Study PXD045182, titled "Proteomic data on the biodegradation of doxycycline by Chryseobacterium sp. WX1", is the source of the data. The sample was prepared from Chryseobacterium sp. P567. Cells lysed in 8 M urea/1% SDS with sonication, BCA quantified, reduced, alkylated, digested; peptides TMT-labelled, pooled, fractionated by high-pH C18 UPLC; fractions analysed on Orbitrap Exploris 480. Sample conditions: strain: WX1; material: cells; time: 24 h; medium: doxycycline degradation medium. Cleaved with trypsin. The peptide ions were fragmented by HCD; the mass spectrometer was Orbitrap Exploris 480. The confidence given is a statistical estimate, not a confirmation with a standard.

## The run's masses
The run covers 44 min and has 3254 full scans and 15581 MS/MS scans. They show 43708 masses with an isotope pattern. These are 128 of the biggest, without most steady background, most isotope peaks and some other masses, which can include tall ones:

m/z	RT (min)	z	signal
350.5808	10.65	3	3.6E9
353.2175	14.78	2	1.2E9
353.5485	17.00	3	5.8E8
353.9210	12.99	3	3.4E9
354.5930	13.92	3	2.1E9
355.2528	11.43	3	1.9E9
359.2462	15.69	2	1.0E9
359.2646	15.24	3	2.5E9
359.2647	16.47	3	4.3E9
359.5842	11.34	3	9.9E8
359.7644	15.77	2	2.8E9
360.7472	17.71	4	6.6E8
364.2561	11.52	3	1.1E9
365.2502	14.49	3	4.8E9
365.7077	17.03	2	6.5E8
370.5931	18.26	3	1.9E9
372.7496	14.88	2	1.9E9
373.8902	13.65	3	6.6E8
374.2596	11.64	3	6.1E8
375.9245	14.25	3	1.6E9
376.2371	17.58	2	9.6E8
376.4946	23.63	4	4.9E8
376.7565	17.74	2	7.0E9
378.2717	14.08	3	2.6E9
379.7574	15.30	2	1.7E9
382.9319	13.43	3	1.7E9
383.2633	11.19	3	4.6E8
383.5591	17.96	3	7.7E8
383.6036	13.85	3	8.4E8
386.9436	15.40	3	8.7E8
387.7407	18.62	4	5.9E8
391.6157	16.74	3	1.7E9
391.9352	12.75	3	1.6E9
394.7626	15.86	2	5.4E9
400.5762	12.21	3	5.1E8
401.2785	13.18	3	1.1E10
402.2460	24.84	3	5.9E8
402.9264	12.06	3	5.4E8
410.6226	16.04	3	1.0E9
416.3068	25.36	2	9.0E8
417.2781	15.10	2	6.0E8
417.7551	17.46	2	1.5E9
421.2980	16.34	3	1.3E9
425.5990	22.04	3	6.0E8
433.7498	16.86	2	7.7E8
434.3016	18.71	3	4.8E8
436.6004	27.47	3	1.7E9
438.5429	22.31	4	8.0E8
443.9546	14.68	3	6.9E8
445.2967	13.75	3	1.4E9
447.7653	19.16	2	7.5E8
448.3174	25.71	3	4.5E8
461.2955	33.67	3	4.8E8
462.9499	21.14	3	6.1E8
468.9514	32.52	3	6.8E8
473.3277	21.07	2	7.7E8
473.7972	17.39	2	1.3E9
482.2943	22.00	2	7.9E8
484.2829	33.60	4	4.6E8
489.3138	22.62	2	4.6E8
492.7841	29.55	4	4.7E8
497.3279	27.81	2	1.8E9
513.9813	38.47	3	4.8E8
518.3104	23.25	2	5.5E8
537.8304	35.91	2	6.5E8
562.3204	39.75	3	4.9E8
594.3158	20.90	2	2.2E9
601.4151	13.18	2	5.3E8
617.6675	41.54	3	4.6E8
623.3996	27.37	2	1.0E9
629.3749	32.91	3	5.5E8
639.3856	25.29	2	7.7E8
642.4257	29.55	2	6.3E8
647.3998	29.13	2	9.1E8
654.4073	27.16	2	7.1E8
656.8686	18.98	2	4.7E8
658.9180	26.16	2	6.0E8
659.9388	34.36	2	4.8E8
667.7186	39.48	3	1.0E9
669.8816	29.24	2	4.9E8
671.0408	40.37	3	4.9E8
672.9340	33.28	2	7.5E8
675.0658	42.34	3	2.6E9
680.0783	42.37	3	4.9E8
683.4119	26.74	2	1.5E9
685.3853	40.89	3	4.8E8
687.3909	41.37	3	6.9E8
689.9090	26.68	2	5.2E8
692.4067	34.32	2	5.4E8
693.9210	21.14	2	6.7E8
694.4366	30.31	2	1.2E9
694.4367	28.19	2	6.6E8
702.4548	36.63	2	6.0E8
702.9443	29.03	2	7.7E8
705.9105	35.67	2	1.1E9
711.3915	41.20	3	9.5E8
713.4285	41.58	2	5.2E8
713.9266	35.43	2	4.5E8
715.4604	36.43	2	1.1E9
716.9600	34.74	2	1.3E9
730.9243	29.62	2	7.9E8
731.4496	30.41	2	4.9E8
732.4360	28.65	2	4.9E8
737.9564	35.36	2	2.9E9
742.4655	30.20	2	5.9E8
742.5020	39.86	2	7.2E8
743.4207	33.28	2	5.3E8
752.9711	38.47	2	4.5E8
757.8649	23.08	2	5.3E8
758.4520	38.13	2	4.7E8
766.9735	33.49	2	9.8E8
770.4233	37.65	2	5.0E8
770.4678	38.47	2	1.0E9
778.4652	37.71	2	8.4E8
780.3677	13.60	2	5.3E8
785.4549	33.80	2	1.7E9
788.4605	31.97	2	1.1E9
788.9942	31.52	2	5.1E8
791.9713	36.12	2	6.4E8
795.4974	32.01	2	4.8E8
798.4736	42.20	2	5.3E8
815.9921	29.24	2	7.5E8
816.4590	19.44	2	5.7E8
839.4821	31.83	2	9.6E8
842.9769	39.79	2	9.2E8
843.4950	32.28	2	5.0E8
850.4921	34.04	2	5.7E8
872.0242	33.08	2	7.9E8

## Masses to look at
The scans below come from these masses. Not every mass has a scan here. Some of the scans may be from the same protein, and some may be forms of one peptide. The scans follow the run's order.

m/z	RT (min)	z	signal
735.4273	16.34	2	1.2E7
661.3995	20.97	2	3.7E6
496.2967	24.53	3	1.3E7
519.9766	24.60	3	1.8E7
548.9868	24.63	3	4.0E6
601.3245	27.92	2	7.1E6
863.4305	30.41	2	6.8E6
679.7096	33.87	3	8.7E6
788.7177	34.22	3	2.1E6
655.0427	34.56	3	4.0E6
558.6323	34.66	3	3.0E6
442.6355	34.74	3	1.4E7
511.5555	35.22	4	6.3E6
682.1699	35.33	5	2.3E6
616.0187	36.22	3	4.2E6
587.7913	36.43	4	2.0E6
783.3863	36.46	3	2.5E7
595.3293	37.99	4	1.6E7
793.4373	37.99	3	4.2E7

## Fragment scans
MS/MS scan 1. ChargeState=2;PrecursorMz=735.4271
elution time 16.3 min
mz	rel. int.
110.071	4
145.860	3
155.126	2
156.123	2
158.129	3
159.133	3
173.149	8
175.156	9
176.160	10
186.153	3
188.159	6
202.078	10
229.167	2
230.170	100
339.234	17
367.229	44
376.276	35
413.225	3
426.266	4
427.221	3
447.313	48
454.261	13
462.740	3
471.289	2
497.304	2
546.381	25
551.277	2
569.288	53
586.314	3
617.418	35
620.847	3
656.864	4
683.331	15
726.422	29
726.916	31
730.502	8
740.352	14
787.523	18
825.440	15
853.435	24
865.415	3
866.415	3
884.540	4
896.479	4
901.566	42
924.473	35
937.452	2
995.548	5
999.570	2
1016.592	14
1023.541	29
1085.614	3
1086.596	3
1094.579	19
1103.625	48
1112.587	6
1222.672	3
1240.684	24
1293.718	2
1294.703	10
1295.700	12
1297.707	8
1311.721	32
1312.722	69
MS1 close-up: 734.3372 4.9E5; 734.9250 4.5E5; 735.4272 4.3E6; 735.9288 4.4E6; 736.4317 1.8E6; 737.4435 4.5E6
Top hit: (+229.16)-HSDNGLAVAK(+229.16)
Match confidence: near certain, 99%
Protein: Cystathionine gamma-synthase (EG352_09805, A0AAD0YTK4, Chryseobacterium indologenes)
Identified fragments: 376.276: y1, 447.313: y2, 546.381: y3, 617.418: y4, 730.502: y5, 787.523: y6, 901.566: y7, 1016.592: y8, 1103.625: y9, 367.229: b1, 454.261: b2, 569.288: b3, 683.331: b4, 740.352: b5, 853.435: b6, 427.221: b6++, 924.473: b7, 462.740: b7++, 1023.541: b8, 1094.579: b9, 884.540: y7-NH3, 999.570: y8-NH3, 1085.614: y9-H2O, 1086.596: y9-NH3, 551.277: b3-H2O, 339.234: a1, 426.266: a2, 825.440: a6, 896.479: a7, 995.548: a8, 726.422: parent-H2O++, 726.916: parent-NH3++, 110.071: imm H, 230.170: cleaved tag

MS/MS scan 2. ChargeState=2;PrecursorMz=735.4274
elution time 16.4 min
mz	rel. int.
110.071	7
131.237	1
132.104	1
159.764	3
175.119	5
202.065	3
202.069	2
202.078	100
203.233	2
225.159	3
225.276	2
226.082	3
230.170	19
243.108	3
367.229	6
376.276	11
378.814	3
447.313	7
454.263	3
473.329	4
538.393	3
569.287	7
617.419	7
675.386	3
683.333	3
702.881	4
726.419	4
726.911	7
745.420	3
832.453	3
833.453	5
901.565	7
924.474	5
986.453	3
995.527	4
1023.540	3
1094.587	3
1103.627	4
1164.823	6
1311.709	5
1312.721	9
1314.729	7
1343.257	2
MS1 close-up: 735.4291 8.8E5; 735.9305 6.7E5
The same precursor as scan 1 and at about the same time. Recurring here: scan 1's b7, b8, b9, y1, y2, y4, y7 and y9.
Top hit: (+229.16)-HSDNGLAVAK(+229.16)
Match confidence: near certain, 99%
Protein: Cystathionine gamma-synthase (EG352_09805, A0AAD0YTK4, Chryseobacterium indologenes)
Identified fragments: 376.276: y1, 447.313: y2, 617.419: y4, 901.565: y7, 1103.627: y9, 367.229: b1, 454.263: b2, 569.287: b3, 683.333: b4, 924.474: b7, 1023.540: b8, 1094.587: b9, 726.419: parent-H2O++, 726.911: parent-NH3++, 110.071: imm H, 230.170: cleaved tag

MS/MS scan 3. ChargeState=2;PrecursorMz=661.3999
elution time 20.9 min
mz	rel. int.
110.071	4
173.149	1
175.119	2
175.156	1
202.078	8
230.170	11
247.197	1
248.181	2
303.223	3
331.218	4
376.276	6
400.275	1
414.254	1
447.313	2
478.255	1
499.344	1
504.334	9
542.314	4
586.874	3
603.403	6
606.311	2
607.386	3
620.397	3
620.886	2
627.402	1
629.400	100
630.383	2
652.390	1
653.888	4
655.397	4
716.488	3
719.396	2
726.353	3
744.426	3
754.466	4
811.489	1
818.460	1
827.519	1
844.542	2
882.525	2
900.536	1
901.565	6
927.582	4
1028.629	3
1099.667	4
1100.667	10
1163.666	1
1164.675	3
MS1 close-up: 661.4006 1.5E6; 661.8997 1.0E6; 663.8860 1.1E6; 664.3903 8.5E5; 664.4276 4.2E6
Top hit: (+229.16)-TM(+15.99)QLVGAK(+229.16)
Match confidence: near certain, 99%
Protein: Cell division protein FtsX (EU348_08530, A0A411DLH0, Chryseobacterium indologenes)
Identified fragments: 376.276: y1, 447.313: y2, 504.334: y3, 603.403: y4, 716.488: y5, 844.542: y6, 331.218: b1, 478.255: b2, 606.311: b3, 719.396: b4, 818.460: b5, 827.519: y6-NH3, 927.582: y7-CH4SO, 414.254: b2-CH4SO, 542.314: b3-CH4SO, 655.397: b4-CH4SO, 754.466: b5-CH4SO, 811.489: b6-CH4SO, 882.525: b7-CH4SO, 303.223: a1, 629.400: parent-CH4SO++, 652.390: parent-H2O++, 230.170: cleaved tag

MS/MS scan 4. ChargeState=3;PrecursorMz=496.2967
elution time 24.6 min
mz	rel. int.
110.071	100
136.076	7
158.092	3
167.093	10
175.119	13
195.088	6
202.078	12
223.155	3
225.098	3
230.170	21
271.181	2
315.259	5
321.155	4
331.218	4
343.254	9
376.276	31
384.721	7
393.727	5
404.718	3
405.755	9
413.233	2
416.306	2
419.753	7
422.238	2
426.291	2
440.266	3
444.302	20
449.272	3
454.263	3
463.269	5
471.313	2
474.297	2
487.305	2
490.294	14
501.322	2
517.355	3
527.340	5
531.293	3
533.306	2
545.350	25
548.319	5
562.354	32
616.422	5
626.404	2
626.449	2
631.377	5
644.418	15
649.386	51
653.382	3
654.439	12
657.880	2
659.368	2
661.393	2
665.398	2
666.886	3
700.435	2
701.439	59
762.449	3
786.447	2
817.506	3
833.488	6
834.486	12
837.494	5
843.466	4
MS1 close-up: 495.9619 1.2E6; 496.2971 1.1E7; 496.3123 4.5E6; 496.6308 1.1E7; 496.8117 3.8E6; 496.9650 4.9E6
Top hit: (+229.16)-ITTVGHSWK(+229.16)
Match confidence: near certain, 99%
Protein: T9SS type A sorting domain-containing protein (EU348_08870, A0A411DLN1, Chryseobacterium indologenes)
Identified fragments: 376.276: y1, 562.354: y2, 649.386: y3, 786.447: y4, 393.727: y4++, 843.466: y5, 422.238: y5++, 343.254: b1, 444.302: b2, 545.350: b3, 644.418: b4, 701.439: b5, 419.753: b6++, 463.269: b7++, 631.377: y3-H2O, 384.721: y4-H2O++, 413.233: y5-H2O++, 426.291: b2-H2O, 527.340: b3-H2O, 626.404: b4-H2O, 454.263: b7-H2O++, 315.259: a1, 416.306: a2, 517.355: a3, 616.422: a4, 490.294: parent-H2O+++, 167.093: internal GH-CO, 195.088: internal GH, 225.098: internal HS, 110.071: imm H, 230.170: cleaved tag

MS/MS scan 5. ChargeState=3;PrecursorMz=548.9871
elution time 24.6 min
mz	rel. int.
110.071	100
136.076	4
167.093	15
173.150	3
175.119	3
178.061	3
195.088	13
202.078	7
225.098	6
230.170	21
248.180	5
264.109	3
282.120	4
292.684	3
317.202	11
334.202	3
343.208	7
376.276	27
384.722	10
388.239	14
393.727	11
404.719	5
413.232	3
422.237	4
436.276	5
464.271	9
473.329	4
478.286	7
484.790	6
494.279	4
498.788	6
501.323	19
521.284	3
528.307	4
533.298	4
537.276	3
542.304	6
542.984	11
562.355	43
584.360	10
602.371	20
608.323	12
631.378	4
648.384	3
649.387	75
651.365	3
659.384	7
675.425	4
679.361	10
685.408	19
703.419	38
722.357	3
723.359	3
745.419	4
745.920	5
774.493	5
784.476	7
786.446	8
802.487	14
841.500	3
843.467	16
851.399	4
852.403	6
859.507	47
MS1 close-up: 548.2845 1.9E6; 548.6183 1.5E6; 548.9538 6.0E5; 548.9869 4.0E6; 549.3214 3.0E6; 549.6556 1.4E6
Against scan 4, this peptide measures about 158.07 Da heavier. Recurring here: scan 4's y1, y2, y3, y4, y4++, y5 and y5++. Shifted by that mass: that scan's b1 to 501.323 (b3 here), b2 to 602.371 (b4 here), b3 to 703.419 (b5 here), b4 to 802.487 (b6 here), b5 to 859.507 (b7 here).
Top hit: (+229.16)-SAITTVGHSWK(+229.16)
Match confidence: near certain, 99%
Protein: T9SS type A sorting domain-containing protein (EU348_08870, A0A411DLN1, Chryseobacterium indologenes)
Identified fragments: 376.276: y1, 562.355: y2, 649.387: y3, 786.446: y4, 393.727: y4++, 843.467: y5, 422.237: y5++, 317.202: b1, 388.239: b2, 501.323: b3, 602.371: b4, 703.419: b5, 802.487: b6, 859.507: b7, 498.788: b8++, 542.304: b9++, 631.378: y3-H2O, 384.722: y4-H2O++, 413.232: y5-H2O++, 584.360: b4-H2O, 685.408: b5-H2O, 784.476: b6-H2O, 841.500: b7-H2O, 533.298: b9-H2O++, 473.329: a3, 675.425: a5, 774.493: a6, 542.984: parent-H2O+++, 167.093: internal GH-CO, 195.088: internal GH, 225.098: internal HS, 264.109: internal GHS-H2O, 282.120: internal GHS, 110.071: imm H, 230.170: cleaved tag

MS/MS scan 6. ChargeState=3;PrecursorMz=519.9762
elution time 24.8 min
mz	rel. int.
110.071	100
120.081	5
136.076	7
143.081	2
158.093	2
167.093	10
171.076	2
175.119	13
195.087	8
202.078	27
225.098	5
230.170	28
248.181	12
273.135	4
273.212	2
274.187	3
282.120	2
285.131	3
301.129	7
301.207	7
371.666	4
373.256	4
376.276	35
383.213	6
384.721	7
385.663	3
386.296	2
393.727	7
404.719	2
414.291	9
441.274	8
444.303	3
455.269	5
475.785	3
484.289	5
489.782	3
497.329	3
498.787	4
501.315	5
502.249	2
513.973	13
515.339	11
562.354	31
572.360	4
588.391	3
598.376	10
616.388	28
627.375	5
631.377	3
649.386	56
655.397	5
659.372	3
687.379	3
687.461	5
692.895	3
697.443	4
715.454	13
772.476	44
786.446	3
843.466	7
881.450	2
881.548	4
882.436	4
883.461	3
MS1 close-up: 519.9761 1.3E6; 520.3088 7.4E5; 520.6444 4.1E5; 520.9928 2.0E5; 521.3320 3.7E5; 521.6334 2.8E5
Against scan 4, this peptide measures about 71.04 Da heavier. The peaks in common include that scan's y1, y2, y3, y4, y4++ and y5. Shifted by that mass: scan 4's b1 to 414.291 (b2 here), b2 to 515.339 (b3 here), b3 to 616.388 (b4 here), b4 to 715.454 (b5 here), b5 to 772.476 (b6 here).
Top hit: (+229.16)-AITTVGHSWK(+229.16)
Match confidence: near certain, 99%
Protein: T9SS type A sorting domain-containing protein (EU348_08870, A0A411DLN1, Chryseobacterium indologenes)
Identified fragments: 376.276: y1, 562.354: y2, 649.386: y3, 786.446: y4, 393.727: y4++, 843.466: y5, 301.207: b1, 414.291: b2, 515.339: b3, 616.388: b4, 715.454: b5, 772.476: b6, 455.269: b7++, 498.787: b8++, 631.377: y3-H2O, 384.721: y4-H2O++, 497.329: b3-H2O, 598.376: b4-H2O, 697.443: b5-H2O, 489.782: b8-H2O++, 273.212: a1, 386.296: a2, 588.391: a4, 687.461: a5, 513.973: parent-H2O+++, 167.093: internal GH-CO, 195.087: internal GH, 225.098: internal HS, 282.120: internal GHS, 110.071: imm H, 230.170: cleaved tag

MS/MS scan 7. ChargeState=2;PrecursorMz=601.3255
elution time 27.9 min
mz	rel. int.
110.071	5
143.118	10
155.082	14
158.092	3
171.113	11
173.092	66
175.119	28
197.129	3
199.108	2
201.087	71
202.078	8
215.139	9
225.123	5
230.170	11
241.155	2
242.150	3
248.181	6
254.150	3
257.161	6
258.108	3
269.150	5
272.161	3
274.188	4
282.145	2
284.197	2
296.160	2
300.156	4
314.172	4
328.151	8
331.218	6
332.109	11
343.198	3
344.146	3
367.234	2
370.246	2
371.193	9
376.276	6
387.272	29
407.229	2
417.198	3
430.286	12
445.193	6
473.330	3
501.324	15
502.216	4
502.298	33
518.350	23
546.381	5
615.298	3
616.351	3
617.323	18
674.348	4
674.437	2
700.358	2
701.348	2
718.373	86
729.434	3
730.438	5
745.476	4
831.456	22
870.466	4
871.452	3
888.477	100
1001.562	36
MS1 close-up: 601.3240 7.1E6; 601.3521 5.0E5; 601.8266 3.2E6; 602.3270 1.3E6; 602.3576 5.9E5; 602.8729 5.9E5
Top hit: AELGITDDLVR
Match confidence: near certain, 99%
Protein: Cystathionine gamma-synthase (EG352_09805, A0AAD0YTK4, Chryseobacterium indologenes)
Identified fragments: 175.119: y1, 274.188: y2, 387.272: y3, 502.298: y4, 617.323: y5, 718.373: y6, 831.456: y7, 888.477: y8, 1001.562: y9, 201.087: b2, 314.172: b3, 371.193: b4, 158.092: y1-NH3, 257.161: y2-NH3, 370.246: y3-NH3, 701.348: y6-NH3, 407.229: y7-H2O++, 870.466: y8-H2O, 871.452: y8-NH3, 296.160: b3-H2O, 173.092: a2, 343.198: a4, 143.118: internal LG-CO, 171.113: internal LG, 197.129: internal IT-H2O, 215.139: internal IT, 254.150: internal GIT-H2O, 272.161: internal GIT, 282.145: internal ELG-H2O, 284.197: internal LGI, 300.156: internal ELG, 332.109: internal TDD, 344.146: internal DDL, 445.193: internal ITDD

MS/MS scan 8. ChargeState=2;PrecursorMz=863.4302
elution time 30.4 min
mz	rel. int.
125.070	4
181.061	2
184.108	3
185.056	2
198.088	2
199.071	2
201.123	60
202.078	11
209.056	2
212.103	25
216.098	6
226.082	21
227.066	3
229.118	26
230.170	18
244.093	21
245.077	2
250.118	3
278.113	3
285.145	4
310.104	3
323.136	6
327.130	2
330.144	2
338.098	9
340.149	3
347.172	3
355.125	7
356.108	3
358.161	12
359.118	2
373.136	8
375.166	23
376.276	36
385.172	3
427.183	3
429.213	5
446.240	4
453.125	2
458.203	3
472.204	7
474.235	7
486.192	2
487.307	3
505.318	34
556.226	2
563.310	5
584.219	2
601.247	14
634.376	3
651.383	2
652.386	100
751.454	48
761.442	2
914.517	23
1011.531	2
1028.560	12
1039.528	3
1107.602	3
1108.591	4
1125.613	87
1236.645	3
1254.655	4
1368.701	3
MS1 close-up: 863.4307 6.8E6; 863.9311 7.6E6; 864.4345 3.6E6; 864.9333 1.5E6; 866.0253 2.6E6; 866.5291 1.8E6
Top hit: DIENEPNYVFEK(+229.16)
Match confidence: near certain, 99%
Protein: dTDP-glucose 4,6-dehydratase (rfbB, A0A411DR57, Chryseobacterium indologenes)
Identified fragments: 376.276: y1, 505.318: y2, 652.386: y3, 751.454: y4, 914.517: y5, 1028.560: y6, 1125.613: y7, 563.310: y7++, 1254.655: y8, 1368.701: y9, 229.118: b2, 358.161: b3, 472.204: b4, 601.247: b5, 487.307: y2-H2O, 634.376: y3-H2O, 1011.531: y6-NH3, 1107.602: y7-H2O, 1108.591: y7-NH3, 1236.645: y8-H2O, 340.149: b3-H2O, 584.219: b5-NH3, 201.123: a2, 184.108: internal PN-CO, 212.103: internal PN, 216.098: internal EN-CO, 226.082: internal EN-H2O, 244.093: internal EN, 250.118: internal NY-CO, 278.113: internal NY, 355.125: internal ENE-H2O, 373.136: internal ENE, 375.166: internal PNY, 474.235: internal PNYV, 230.170: cleaved tag

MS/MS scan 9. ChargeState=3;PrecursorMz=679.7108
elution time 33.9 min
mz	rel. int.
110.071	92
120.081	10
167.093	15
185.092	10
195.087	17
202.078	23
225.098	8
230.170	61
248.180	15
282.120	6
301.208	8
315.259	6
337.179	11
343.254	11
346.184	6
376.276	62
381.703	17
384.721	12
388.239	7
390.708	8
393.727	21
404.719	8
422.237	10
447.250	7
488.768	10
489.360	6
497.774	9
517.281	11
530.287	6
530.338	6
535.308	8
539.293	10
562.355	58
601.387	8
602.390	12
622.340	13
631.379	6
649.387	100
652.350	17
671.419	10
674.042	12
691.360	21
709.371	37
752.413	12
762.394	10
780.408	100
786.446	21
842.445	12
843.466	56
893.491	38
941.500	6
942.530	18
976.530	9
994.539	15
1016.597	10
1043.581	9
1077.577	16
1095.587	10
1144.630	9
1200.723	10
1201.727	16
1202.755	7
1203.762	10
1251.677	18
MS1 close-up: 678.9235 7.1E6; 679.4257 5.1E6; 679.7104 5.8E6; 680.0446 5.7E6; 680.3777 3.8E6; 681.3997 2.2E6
Against scan 5, this peptide measures about 392.17 Da heavier. Shared peaks include that scan's y1, y2, y3, y4, y4++, y5 and y5++. Shifted by that mass: that scan's b1 to 709.371 (b5 here), b2 to 780.408 (b6 here), b3 to 893.491 (b7 here), b4 to 994.539 (b8 here), b5 to 1095.587 (b9 here).
Top hit: (+229.16)-ASFSSAITTVGHSWK(+229.16)
Match confidence: near certain, 99%
Protein: T9SS type A sorting domain-containing protein (EU348_08870, A0A411DLN1, Chryseobacterium indologenes)
Identified fragments: 376.276: y1, 562.355: y2, 649.387: y3, 786.446: y4, 393.727: y4++, 843.466: y5, 422.237: y5++, 942.530: y6, 1043.581: y7, 1144.630: y8, 301.208: b1, 388.239: b2, 535.308: b3, 622.340: b4, 709.371: b5, 780.408: b6, 893.491: b7, 994.539: b8, 1095.587: b9, 1251.677: b11, 631.379: y3-H2O, 384.721: y4-H2O++, 691.360: b5-H2O, 762.394: b6-H2O, 976.530: b8-H2O, 1077.577: b9-H2O, 752.413: a6, 167.093: internal GH-CO, 195.087: internal GH, 225.098: internal HS, 282.120: internal GHS, 110.071: imm H, 120.081: imm F, 230.170: cleaved tag

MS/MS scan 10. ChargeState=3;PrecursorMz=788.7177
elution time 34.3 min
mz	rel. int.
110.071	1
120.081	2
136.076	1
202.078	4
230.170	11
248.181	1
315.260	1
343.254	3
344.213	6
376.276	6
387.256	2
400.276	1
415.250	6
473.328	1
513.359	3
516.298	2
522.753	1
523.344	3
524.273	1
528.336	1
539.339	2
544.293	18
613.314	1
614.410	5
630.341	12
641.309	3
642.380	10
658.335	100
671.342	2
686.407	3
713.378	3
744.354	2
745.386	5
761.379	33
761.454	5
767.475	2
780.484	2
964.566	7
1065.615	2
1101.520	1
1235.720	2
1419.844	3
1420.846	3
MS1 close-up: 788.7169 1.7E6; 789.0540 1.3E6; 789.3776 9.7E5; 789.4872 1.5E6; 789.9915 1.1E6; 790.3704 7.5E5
Top hit: (+229.16)-MYFTTNGGASTGNM(+15.99)YFK(+229.16)
Match confidence: very likely, 90%
Protein: T9SS type A sorting domain-containing protein (EU348_08870, A0A411DLN1, Chryseobacterium indologenes)
Identified fragments: 376.276: y1, 523.344: y2, 686.407: y3, 524.273: b2, 671.342: b3, 1101.520: b8, 120.081: imm F, 136.076: imm Y, 230.170: cleaved tag

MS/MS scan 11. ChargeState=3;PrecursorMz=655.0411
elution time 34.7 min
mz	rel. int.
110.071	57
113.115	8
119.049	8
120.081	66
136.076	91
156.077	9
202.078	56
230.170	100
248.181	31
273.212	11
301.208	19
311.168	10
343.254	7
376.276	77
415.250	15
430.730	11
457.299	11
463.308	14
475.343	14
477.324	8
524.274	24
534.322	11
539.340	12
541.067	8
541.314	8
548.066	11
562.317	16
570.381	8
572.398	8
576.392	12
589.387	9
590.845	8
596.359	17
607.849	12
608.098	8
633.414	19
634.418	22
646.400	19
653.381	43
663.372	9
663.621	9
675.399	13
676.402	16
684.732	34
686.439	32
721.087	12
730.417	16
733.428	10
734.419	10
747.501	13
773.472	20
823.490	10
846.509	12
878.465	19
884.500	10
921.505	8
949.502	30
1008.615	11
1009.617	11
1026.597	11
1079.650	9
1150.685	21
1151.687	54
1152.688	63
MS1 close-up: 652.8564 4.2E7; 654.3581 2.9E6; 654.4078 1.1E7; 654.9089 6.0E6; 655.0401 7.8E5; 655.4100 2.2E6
Top hit: (+229.16)-MYPLSGAIQSPNVK(+229.16)
Match confidence: near certain, 99%
Protein: T9SS type A sorting domain-containing protein (EU348_08870, A0A411DLN1, Chryseobacterium indologenes)
Identified fragments: 376.276: y1, 475.343: y2, 589.387: y3, 686.439: y4, 773.472: y5, 524.274: b2, 878.465: b6, 949.502: b7, 884.500: y6-NH3, 534.322: y8-H2O++, 921.505: a7, 136.076: imm Y, 230.170: cleaved tag

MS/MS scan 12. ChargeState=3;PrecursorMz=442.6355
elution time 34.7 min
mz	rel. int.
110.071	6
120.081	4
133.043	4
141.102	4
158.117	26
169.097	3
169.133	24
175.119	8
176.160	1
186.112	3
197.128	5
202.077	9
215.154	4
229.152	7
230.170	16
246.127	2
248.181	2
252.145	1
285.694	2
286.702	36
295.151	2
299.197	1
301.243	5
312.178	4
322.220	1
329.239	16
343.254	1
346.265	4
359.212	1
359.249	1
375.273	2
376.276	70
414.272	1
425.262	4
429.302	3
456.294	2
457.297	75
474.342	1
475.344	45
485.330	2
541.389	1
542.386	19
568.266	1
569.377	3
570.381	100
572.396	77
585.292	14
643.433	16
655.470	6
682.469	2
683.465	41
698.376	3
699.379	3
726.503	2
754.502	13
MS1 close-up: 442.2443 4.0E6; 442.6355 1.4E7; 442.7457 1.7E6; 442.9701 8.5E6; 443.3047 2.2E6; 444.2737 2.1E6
Top hit: (+229.16)-VQLLAPVK(+229.16)
Match confidence: near certain, 99%
Protein: Cell division protein FtsX (EU348_08530, A0A411DLH0, Chryseobacterium indologenes)
Identified fragments: 376.276: y1, 475.344: y2, 572.396: y3, 286.702: y3++, 643.433: y4, 322.220: y4++, 329.239: b1, 457.297: b2, 570.381: b3, 683.465: b4, 754.502: b5, 359.249: y1-NH3, 301.243: a1, 429.302: a2, 542.386: a3, 655.470: a4, 726.503: a5, 141.102: internal AP-CO, 169.097: internal AP, 169.133: internal PV-CO, 197.128: internal PV, 230.170: cleaved tag

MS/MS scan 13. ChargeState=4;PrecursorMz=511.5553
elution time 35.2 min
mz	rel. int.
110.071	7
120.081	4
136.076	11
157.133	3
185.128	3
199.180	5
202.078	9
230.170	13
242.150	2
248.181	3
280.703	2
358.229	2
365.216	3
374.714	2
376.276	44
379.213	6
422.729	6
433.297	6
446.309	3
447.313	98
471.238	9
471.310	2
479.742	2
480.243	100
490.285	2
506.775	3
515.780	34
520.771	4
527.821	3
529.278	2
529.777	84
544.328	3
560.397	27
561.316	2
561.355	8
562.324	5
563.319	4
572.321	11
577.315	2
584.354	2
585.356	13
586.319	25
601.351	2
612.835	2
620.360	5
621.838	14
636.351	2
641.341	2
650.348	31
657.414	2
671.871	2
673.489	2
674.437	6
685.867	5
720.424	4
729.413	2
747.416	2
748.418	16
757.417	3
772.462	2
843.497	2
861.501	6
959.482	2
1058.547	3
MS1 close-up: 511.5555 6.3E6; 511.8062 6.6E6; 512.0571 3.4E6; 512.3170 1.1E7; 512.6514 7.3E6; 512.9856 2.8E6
Top hit: (+229.16)-YLGGHSDVIAGALIAK(+229.16)
Match confidence: near certain, 99%
Protein: Cystathionine gamma-synthase (EG352_09805, A0AAD0YTK4, Chryseobacterium indologenes)
Identified fragments: 376.276: y1, 447.313: y2, 560.397: y3, 280.703: y3++, 620.360: b4, 757.417: b5, 379.213: b5++, 422.729: b6++, 959.482: b7, 480.243: b7++, 1058.547: b8, 529.777: b8++, 586.319: b9++, 621.838: b10++, 650.348: b11++, 685.867: b12++, 471.238: b7-H2O++, 520.771: b8-H2O++, 577.315: b9-H2O++, 612.835: b10-H2O++, 641.341: b11-H2O++, 157.133: internal IA-CO, 185.128: internal IA, 242.150: internal IAG, 110.071: imm H, 136.076: imm Y, 230.170: cleaved tag

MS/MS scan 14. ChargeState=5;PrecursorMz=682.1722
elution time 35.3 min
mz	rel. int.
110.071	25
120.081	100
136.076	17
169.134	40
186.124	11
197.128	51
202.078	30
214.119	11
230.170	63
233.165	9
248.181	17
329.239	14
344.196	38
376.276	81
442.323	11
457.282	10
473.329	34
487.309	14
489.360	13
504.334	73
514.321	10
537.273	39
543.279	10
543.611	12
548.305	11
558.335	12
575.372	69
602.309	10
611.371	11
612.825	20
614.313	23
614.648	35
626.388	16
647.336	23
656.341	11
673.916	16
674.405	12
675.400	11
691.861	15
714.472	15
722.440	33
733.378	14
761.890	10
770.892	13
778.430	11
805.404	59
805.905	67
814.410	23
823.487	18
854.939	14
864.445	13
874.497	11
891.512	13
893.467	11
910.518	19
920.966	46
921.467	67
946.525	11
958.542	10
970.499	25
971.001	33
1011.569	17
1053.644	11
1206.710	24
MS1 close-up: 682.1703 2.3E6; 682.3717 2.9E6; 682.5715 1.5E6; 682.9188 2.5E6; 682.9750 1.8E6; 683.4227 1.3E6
Top hit: (+229.16)-VIHGGQHHESATGSVNVPVFLTSTFAQK(+229.16)
Match confidence: near certain, 99%
Protein: Cystathionine gamma-synthase (EG352_09805, A0AAD0YTK4, Chryseobacterium indologenes)
Identified fragments: 376.276: y1, 504.334: y2, 575.372: y3, 722.440: y4, 823.487: y5, 910.518: y6, 1011.569: y7, 329.239: b1, 442.323: b2, 958.542: b7, 548.305: b8++, 612.825: b9++, 656.341: b10++, 691.861: b11++, 770.892: b13++, 814.410: b14++, 543.279: b14+++, 920.966: b16++, 614.313: b16+++, 970.499: b17++, 647.336: b17+++, 487.309: y2-NH3, 733.378: b12-H2O++, 761.890: b13-H2O++, 805.404: b14-H2O++, 854.939: b15-H2O++, 169.134: internal VP-CO, 186.124: internal VN-CO, 197.128: internal VP, 214.119: internal VN, 344.196: internal PVF, 457.282: internal PVFL, 110.071: imm H, 120.081: imm F, 230.170: cleaved tag, 543.611: b14+++ isotope, 614.648: b16+++ isotope, 805.905: b14-H2O++ isotope, 921.467: b16++ isotope, 971.001: b17++ isotope

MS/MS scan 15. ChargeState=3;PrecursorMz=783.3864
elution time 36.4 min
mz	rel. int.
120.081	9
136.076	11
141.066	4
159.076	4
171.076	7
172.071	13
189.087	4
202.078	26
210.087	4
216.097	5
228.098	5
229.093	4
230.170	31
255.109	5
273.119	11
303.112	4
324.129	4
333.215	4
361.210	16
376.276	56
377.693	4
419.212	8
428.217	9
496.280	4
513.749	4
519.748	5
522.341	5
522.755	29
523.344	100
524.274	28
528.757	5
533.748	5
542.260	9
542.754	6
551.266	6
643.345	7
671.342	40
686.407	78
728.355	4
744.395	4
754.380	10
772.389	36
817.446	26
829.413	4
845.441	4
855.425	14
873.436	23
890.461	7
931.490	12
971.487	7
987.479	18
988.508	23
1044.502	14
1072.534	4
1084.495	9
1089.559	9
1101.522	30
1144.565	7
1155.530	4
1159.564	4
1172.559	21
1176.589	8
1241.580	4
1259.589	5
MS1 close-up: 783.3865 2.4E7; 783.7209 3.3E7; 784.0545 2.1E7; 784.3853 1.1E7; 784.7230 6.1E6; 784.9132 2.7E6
Against scan 10, this peptide measures about 15.99 Da lighter. Recurring here: that scan's b2, b3, b8, y1, y2 and y3.
Top hit: (+229.16)-MYFTTNGGASTGNMYFK(+229.16)
Match confidence: near certain, 99%
Protein: T9SS type A sorting domain-containing protein (EU348_08870, A0A411DLN1, Chryseobacterium indologenes)
Identified fragments: 376.276: y1, 523.344: y2, 686.407: y3, 817.446: y4, 931.490: y5, 988.508: y6, 1089.559: y7, 1176.589: y8, 361.210: b1, 524.274: b2, 671.342: b3, 772.389: b4, 873.436: b5, 987.479: b6, 1044.502: b7, 1101.522: b8, 1172.559: b9, 1259.589: b10, 971.487: y6-NH3, 1072.534: y7-NH3, 1159.564: y8-NH3, 754.380: b4-H2O, 855.425: b5-H2O, 1084.495: b8-NH3, 1155.530: b9-NH3, 1241.580: b10-H2O, 333.215: a1, 496.280: a2, 643.345: a3, 744.395: a4, 845.441: a5, 1144.565: a9, 141.066: internal AS-H2O, 159.076: internal AS, 171.076: internal ST-H2O, 172.071: internal NG, 189.087: internal ST, 216.097: internal TN, 229.093: internal NGG, 255.109: internal TNG-H2O, 273.119: internal TNG, 303.112: internal GNM, 120.081: imm F, 136.076: imm Y, 230.170: cleaved tag

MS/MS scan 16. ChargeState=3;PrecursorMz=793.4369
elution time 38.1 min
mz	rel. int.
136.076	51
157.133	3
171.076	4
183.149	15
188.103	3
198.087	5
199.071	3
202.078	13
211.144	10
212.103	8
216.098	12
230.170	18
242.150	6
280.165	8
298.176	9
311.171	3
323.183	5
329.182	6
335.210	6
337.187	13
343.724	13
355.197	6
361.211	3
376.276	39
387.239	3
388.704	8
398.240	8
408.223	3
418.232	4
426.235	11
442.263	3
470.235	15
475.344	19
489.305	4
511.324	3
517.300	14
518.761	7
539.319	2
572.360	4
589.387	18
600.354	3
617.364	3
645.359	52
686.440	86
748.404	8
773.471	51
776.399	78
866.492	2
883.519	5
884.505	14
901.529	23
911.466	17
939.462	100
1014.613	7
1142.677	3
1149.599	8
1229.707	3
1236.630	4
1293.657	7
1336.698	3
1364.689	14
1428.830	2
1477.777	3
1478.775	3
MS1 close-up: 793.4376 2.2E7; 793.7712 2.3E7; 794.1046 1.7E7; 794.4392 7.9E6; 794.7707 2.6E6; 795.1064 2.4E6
Against scan 11, this peptide measures about 415.19 Da heavier. The peaks in common include scan 11's y1, y2, y3, y4 and y5. Moved by the same mass: scan 11's b2 to 939.462 (b6 here), b6 to 1293.657 (b10 here), b7 to 1364.689 (b11 here).
Top hit: (+229.16)-MGVQMYPLSGAIQSPNVK(+229.16)
Match confidence: near certain, 99%
Protein: T9SS type A sorting domain-containing protein (EU348_08870, A0A411DLN1, Chryseobacterium indologenes)
Identified fragments: 376.276: y1, 475.344: y2, 589.387: y3, 686.440: y4, 343.724: y4++, 773.471: y5, 387.239: y5++, 901.529: y6, 1014.613: y7, 1142.677: y9, 1229.707: y10, 361.211: b1, 418.232: b2, 517.300: b3, 645.359: b4, 776.399: b5, 939.462: b6, 1149.599: b8, 1236.630: b9, 1293.657: b10, 1364.689: b11, 1477.777: b12, 572.360: y3-NH3, 335.210: y4-NH3++, 883.519: y6-H2O, 884.505: y6-NH3, 442.263: y6-H2O++, 489.305: a3, 617.364: a4, 748.404: a5, 911.466: a6, 1336.698: a11, 183.149: internal PL-CO, 188.103: internal QS-CO, 198.087: internal QS-H2O, 211.144: internal PL, 212.103: internal PN, 216.098: internal QS, 242.150: internal IQ, 280.165: internal PLS-H2O, 298.176: internal PLS, 311.171: internal PNV, 329.182: internal IQS, 355.197: internal PLSG, 426.235: internal IQSP, 539.319: internal PLSGAI, 136.076: imm Y, 230.170: cleaved tag, 1478.775: b12 isotope

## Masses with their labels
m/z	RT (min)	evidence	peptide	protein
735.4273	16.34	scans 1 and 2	(+229.16)-HSDNGLAVAK(+229.16)	Cystathionine gamma-synthase (A0AAD0YTK4)
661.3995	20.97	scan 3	(+229.16)-TM(+15.99)QLVGAK(+229.16)	Cell division protein FtsX (A0A411DLH0)
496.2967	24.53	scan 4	(+229.16)-ITTVGHSWK(+229.16)	T9SS type A sorting domain-containing protein (A0A411DLN1)
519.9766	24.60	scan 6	(+229.16)-AITTVGHSWK(+229.16)	T9SS type A sorting domain-containing protein (A0A411DLN1)
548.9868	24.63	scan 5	(+229.16)-SAITTVGHSWK(+229.16)	T9SS type A sorting domain-containing protein (A0A411DLN1)
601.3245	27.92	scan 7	AELGITDDLVR	Cystathionine gamma-synthase (A0AAD0YTK4)
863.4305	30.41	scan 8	DIENEPNYVFEK(+229.16)	rfbB
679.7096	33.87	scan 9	(+229.16)-ASFSSAITTVGHSWK(+229.16)	T9SS type A sorting domain-containing protein (A0A411DLN1)
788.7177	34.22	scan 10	(+229.16)-MYFTTNGGASTGNM(+15.99)YFK(+229.16)	T9SS type A sorting domain-containing protein (A0A411DLN1)
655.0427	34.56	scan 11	(+229.16)-MYPLSGAIQSPNVK(+229.16)	T9SS type A sorting domain-containing protein (A0A411DLN1)
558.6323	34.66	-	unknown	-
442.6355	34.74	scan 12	(+229.16)-VQLLAPVK(+229.16)	Cell division protein FtsX (A0A411DLH0)
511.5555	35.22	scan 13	(+229.16)-YLGGHSDVIAGALIAK(+229.16)	Cystathionine gamma-synthase (A0AAD0YTK4)
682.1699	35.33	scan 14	(+229.16)-VIHGGQHHESATGSVNVPVFLTSTFAQK(+229.16)	Cystathionine gamma-synthase (A0AAD0YTK4)
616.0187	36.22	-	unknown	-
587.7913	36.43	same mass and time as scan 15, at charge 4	(+229.16)-MYFTTNGGASTGNMYFK(+229.16)	T9SS type A sorting domain-containing protein (A0A411DLN1)
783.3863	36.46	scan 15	(+229.16)-MYFTTNGGASTGNMYFK(+229.16)	T9SS type A sorting domain-containing protein (A0A411DLN1)
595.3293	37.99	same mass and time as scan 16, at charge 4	(+229.16)-MGVQMYPLSGAIQSPNVK(+229.16)	T9SS type A sorting domain-containing protein (A0A411DLN1)
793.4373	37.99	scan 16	(+229.16)-MGVQMYPLSGAIQSPNVK(+229.16)	T9SS type A sorting domain-containing protein (A0A411DLN1)

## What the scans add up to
- Scans 1, 2, 7, 13 and 14: 4 peptides of Cystathionine gamma-synthase (EG352_09805, A0AAD0YTK4, Chryseobacterium indologenes). These scans cover residues 7-34, 196-211, 252-261 and 349-359 of its 379 residues.
- Scans 3 and 12: 2 peptides of Cell division protein FtsX (EU348_08530, A0A411DLH0, Chryseobacterium indologenes). These scans cover residues 81-88 and 206-213 of its 299 residues.
- Scans 4, 5, 6, 9, 10, 11, 15 and 16: 7 peptides of T9SS type A sorting domain-containing protein (EU348_08870, A0A411DLN1, Chryseobacterium indologenes). These scans cover residues 239-256, 276-290 and 312-328 of its 430 residues.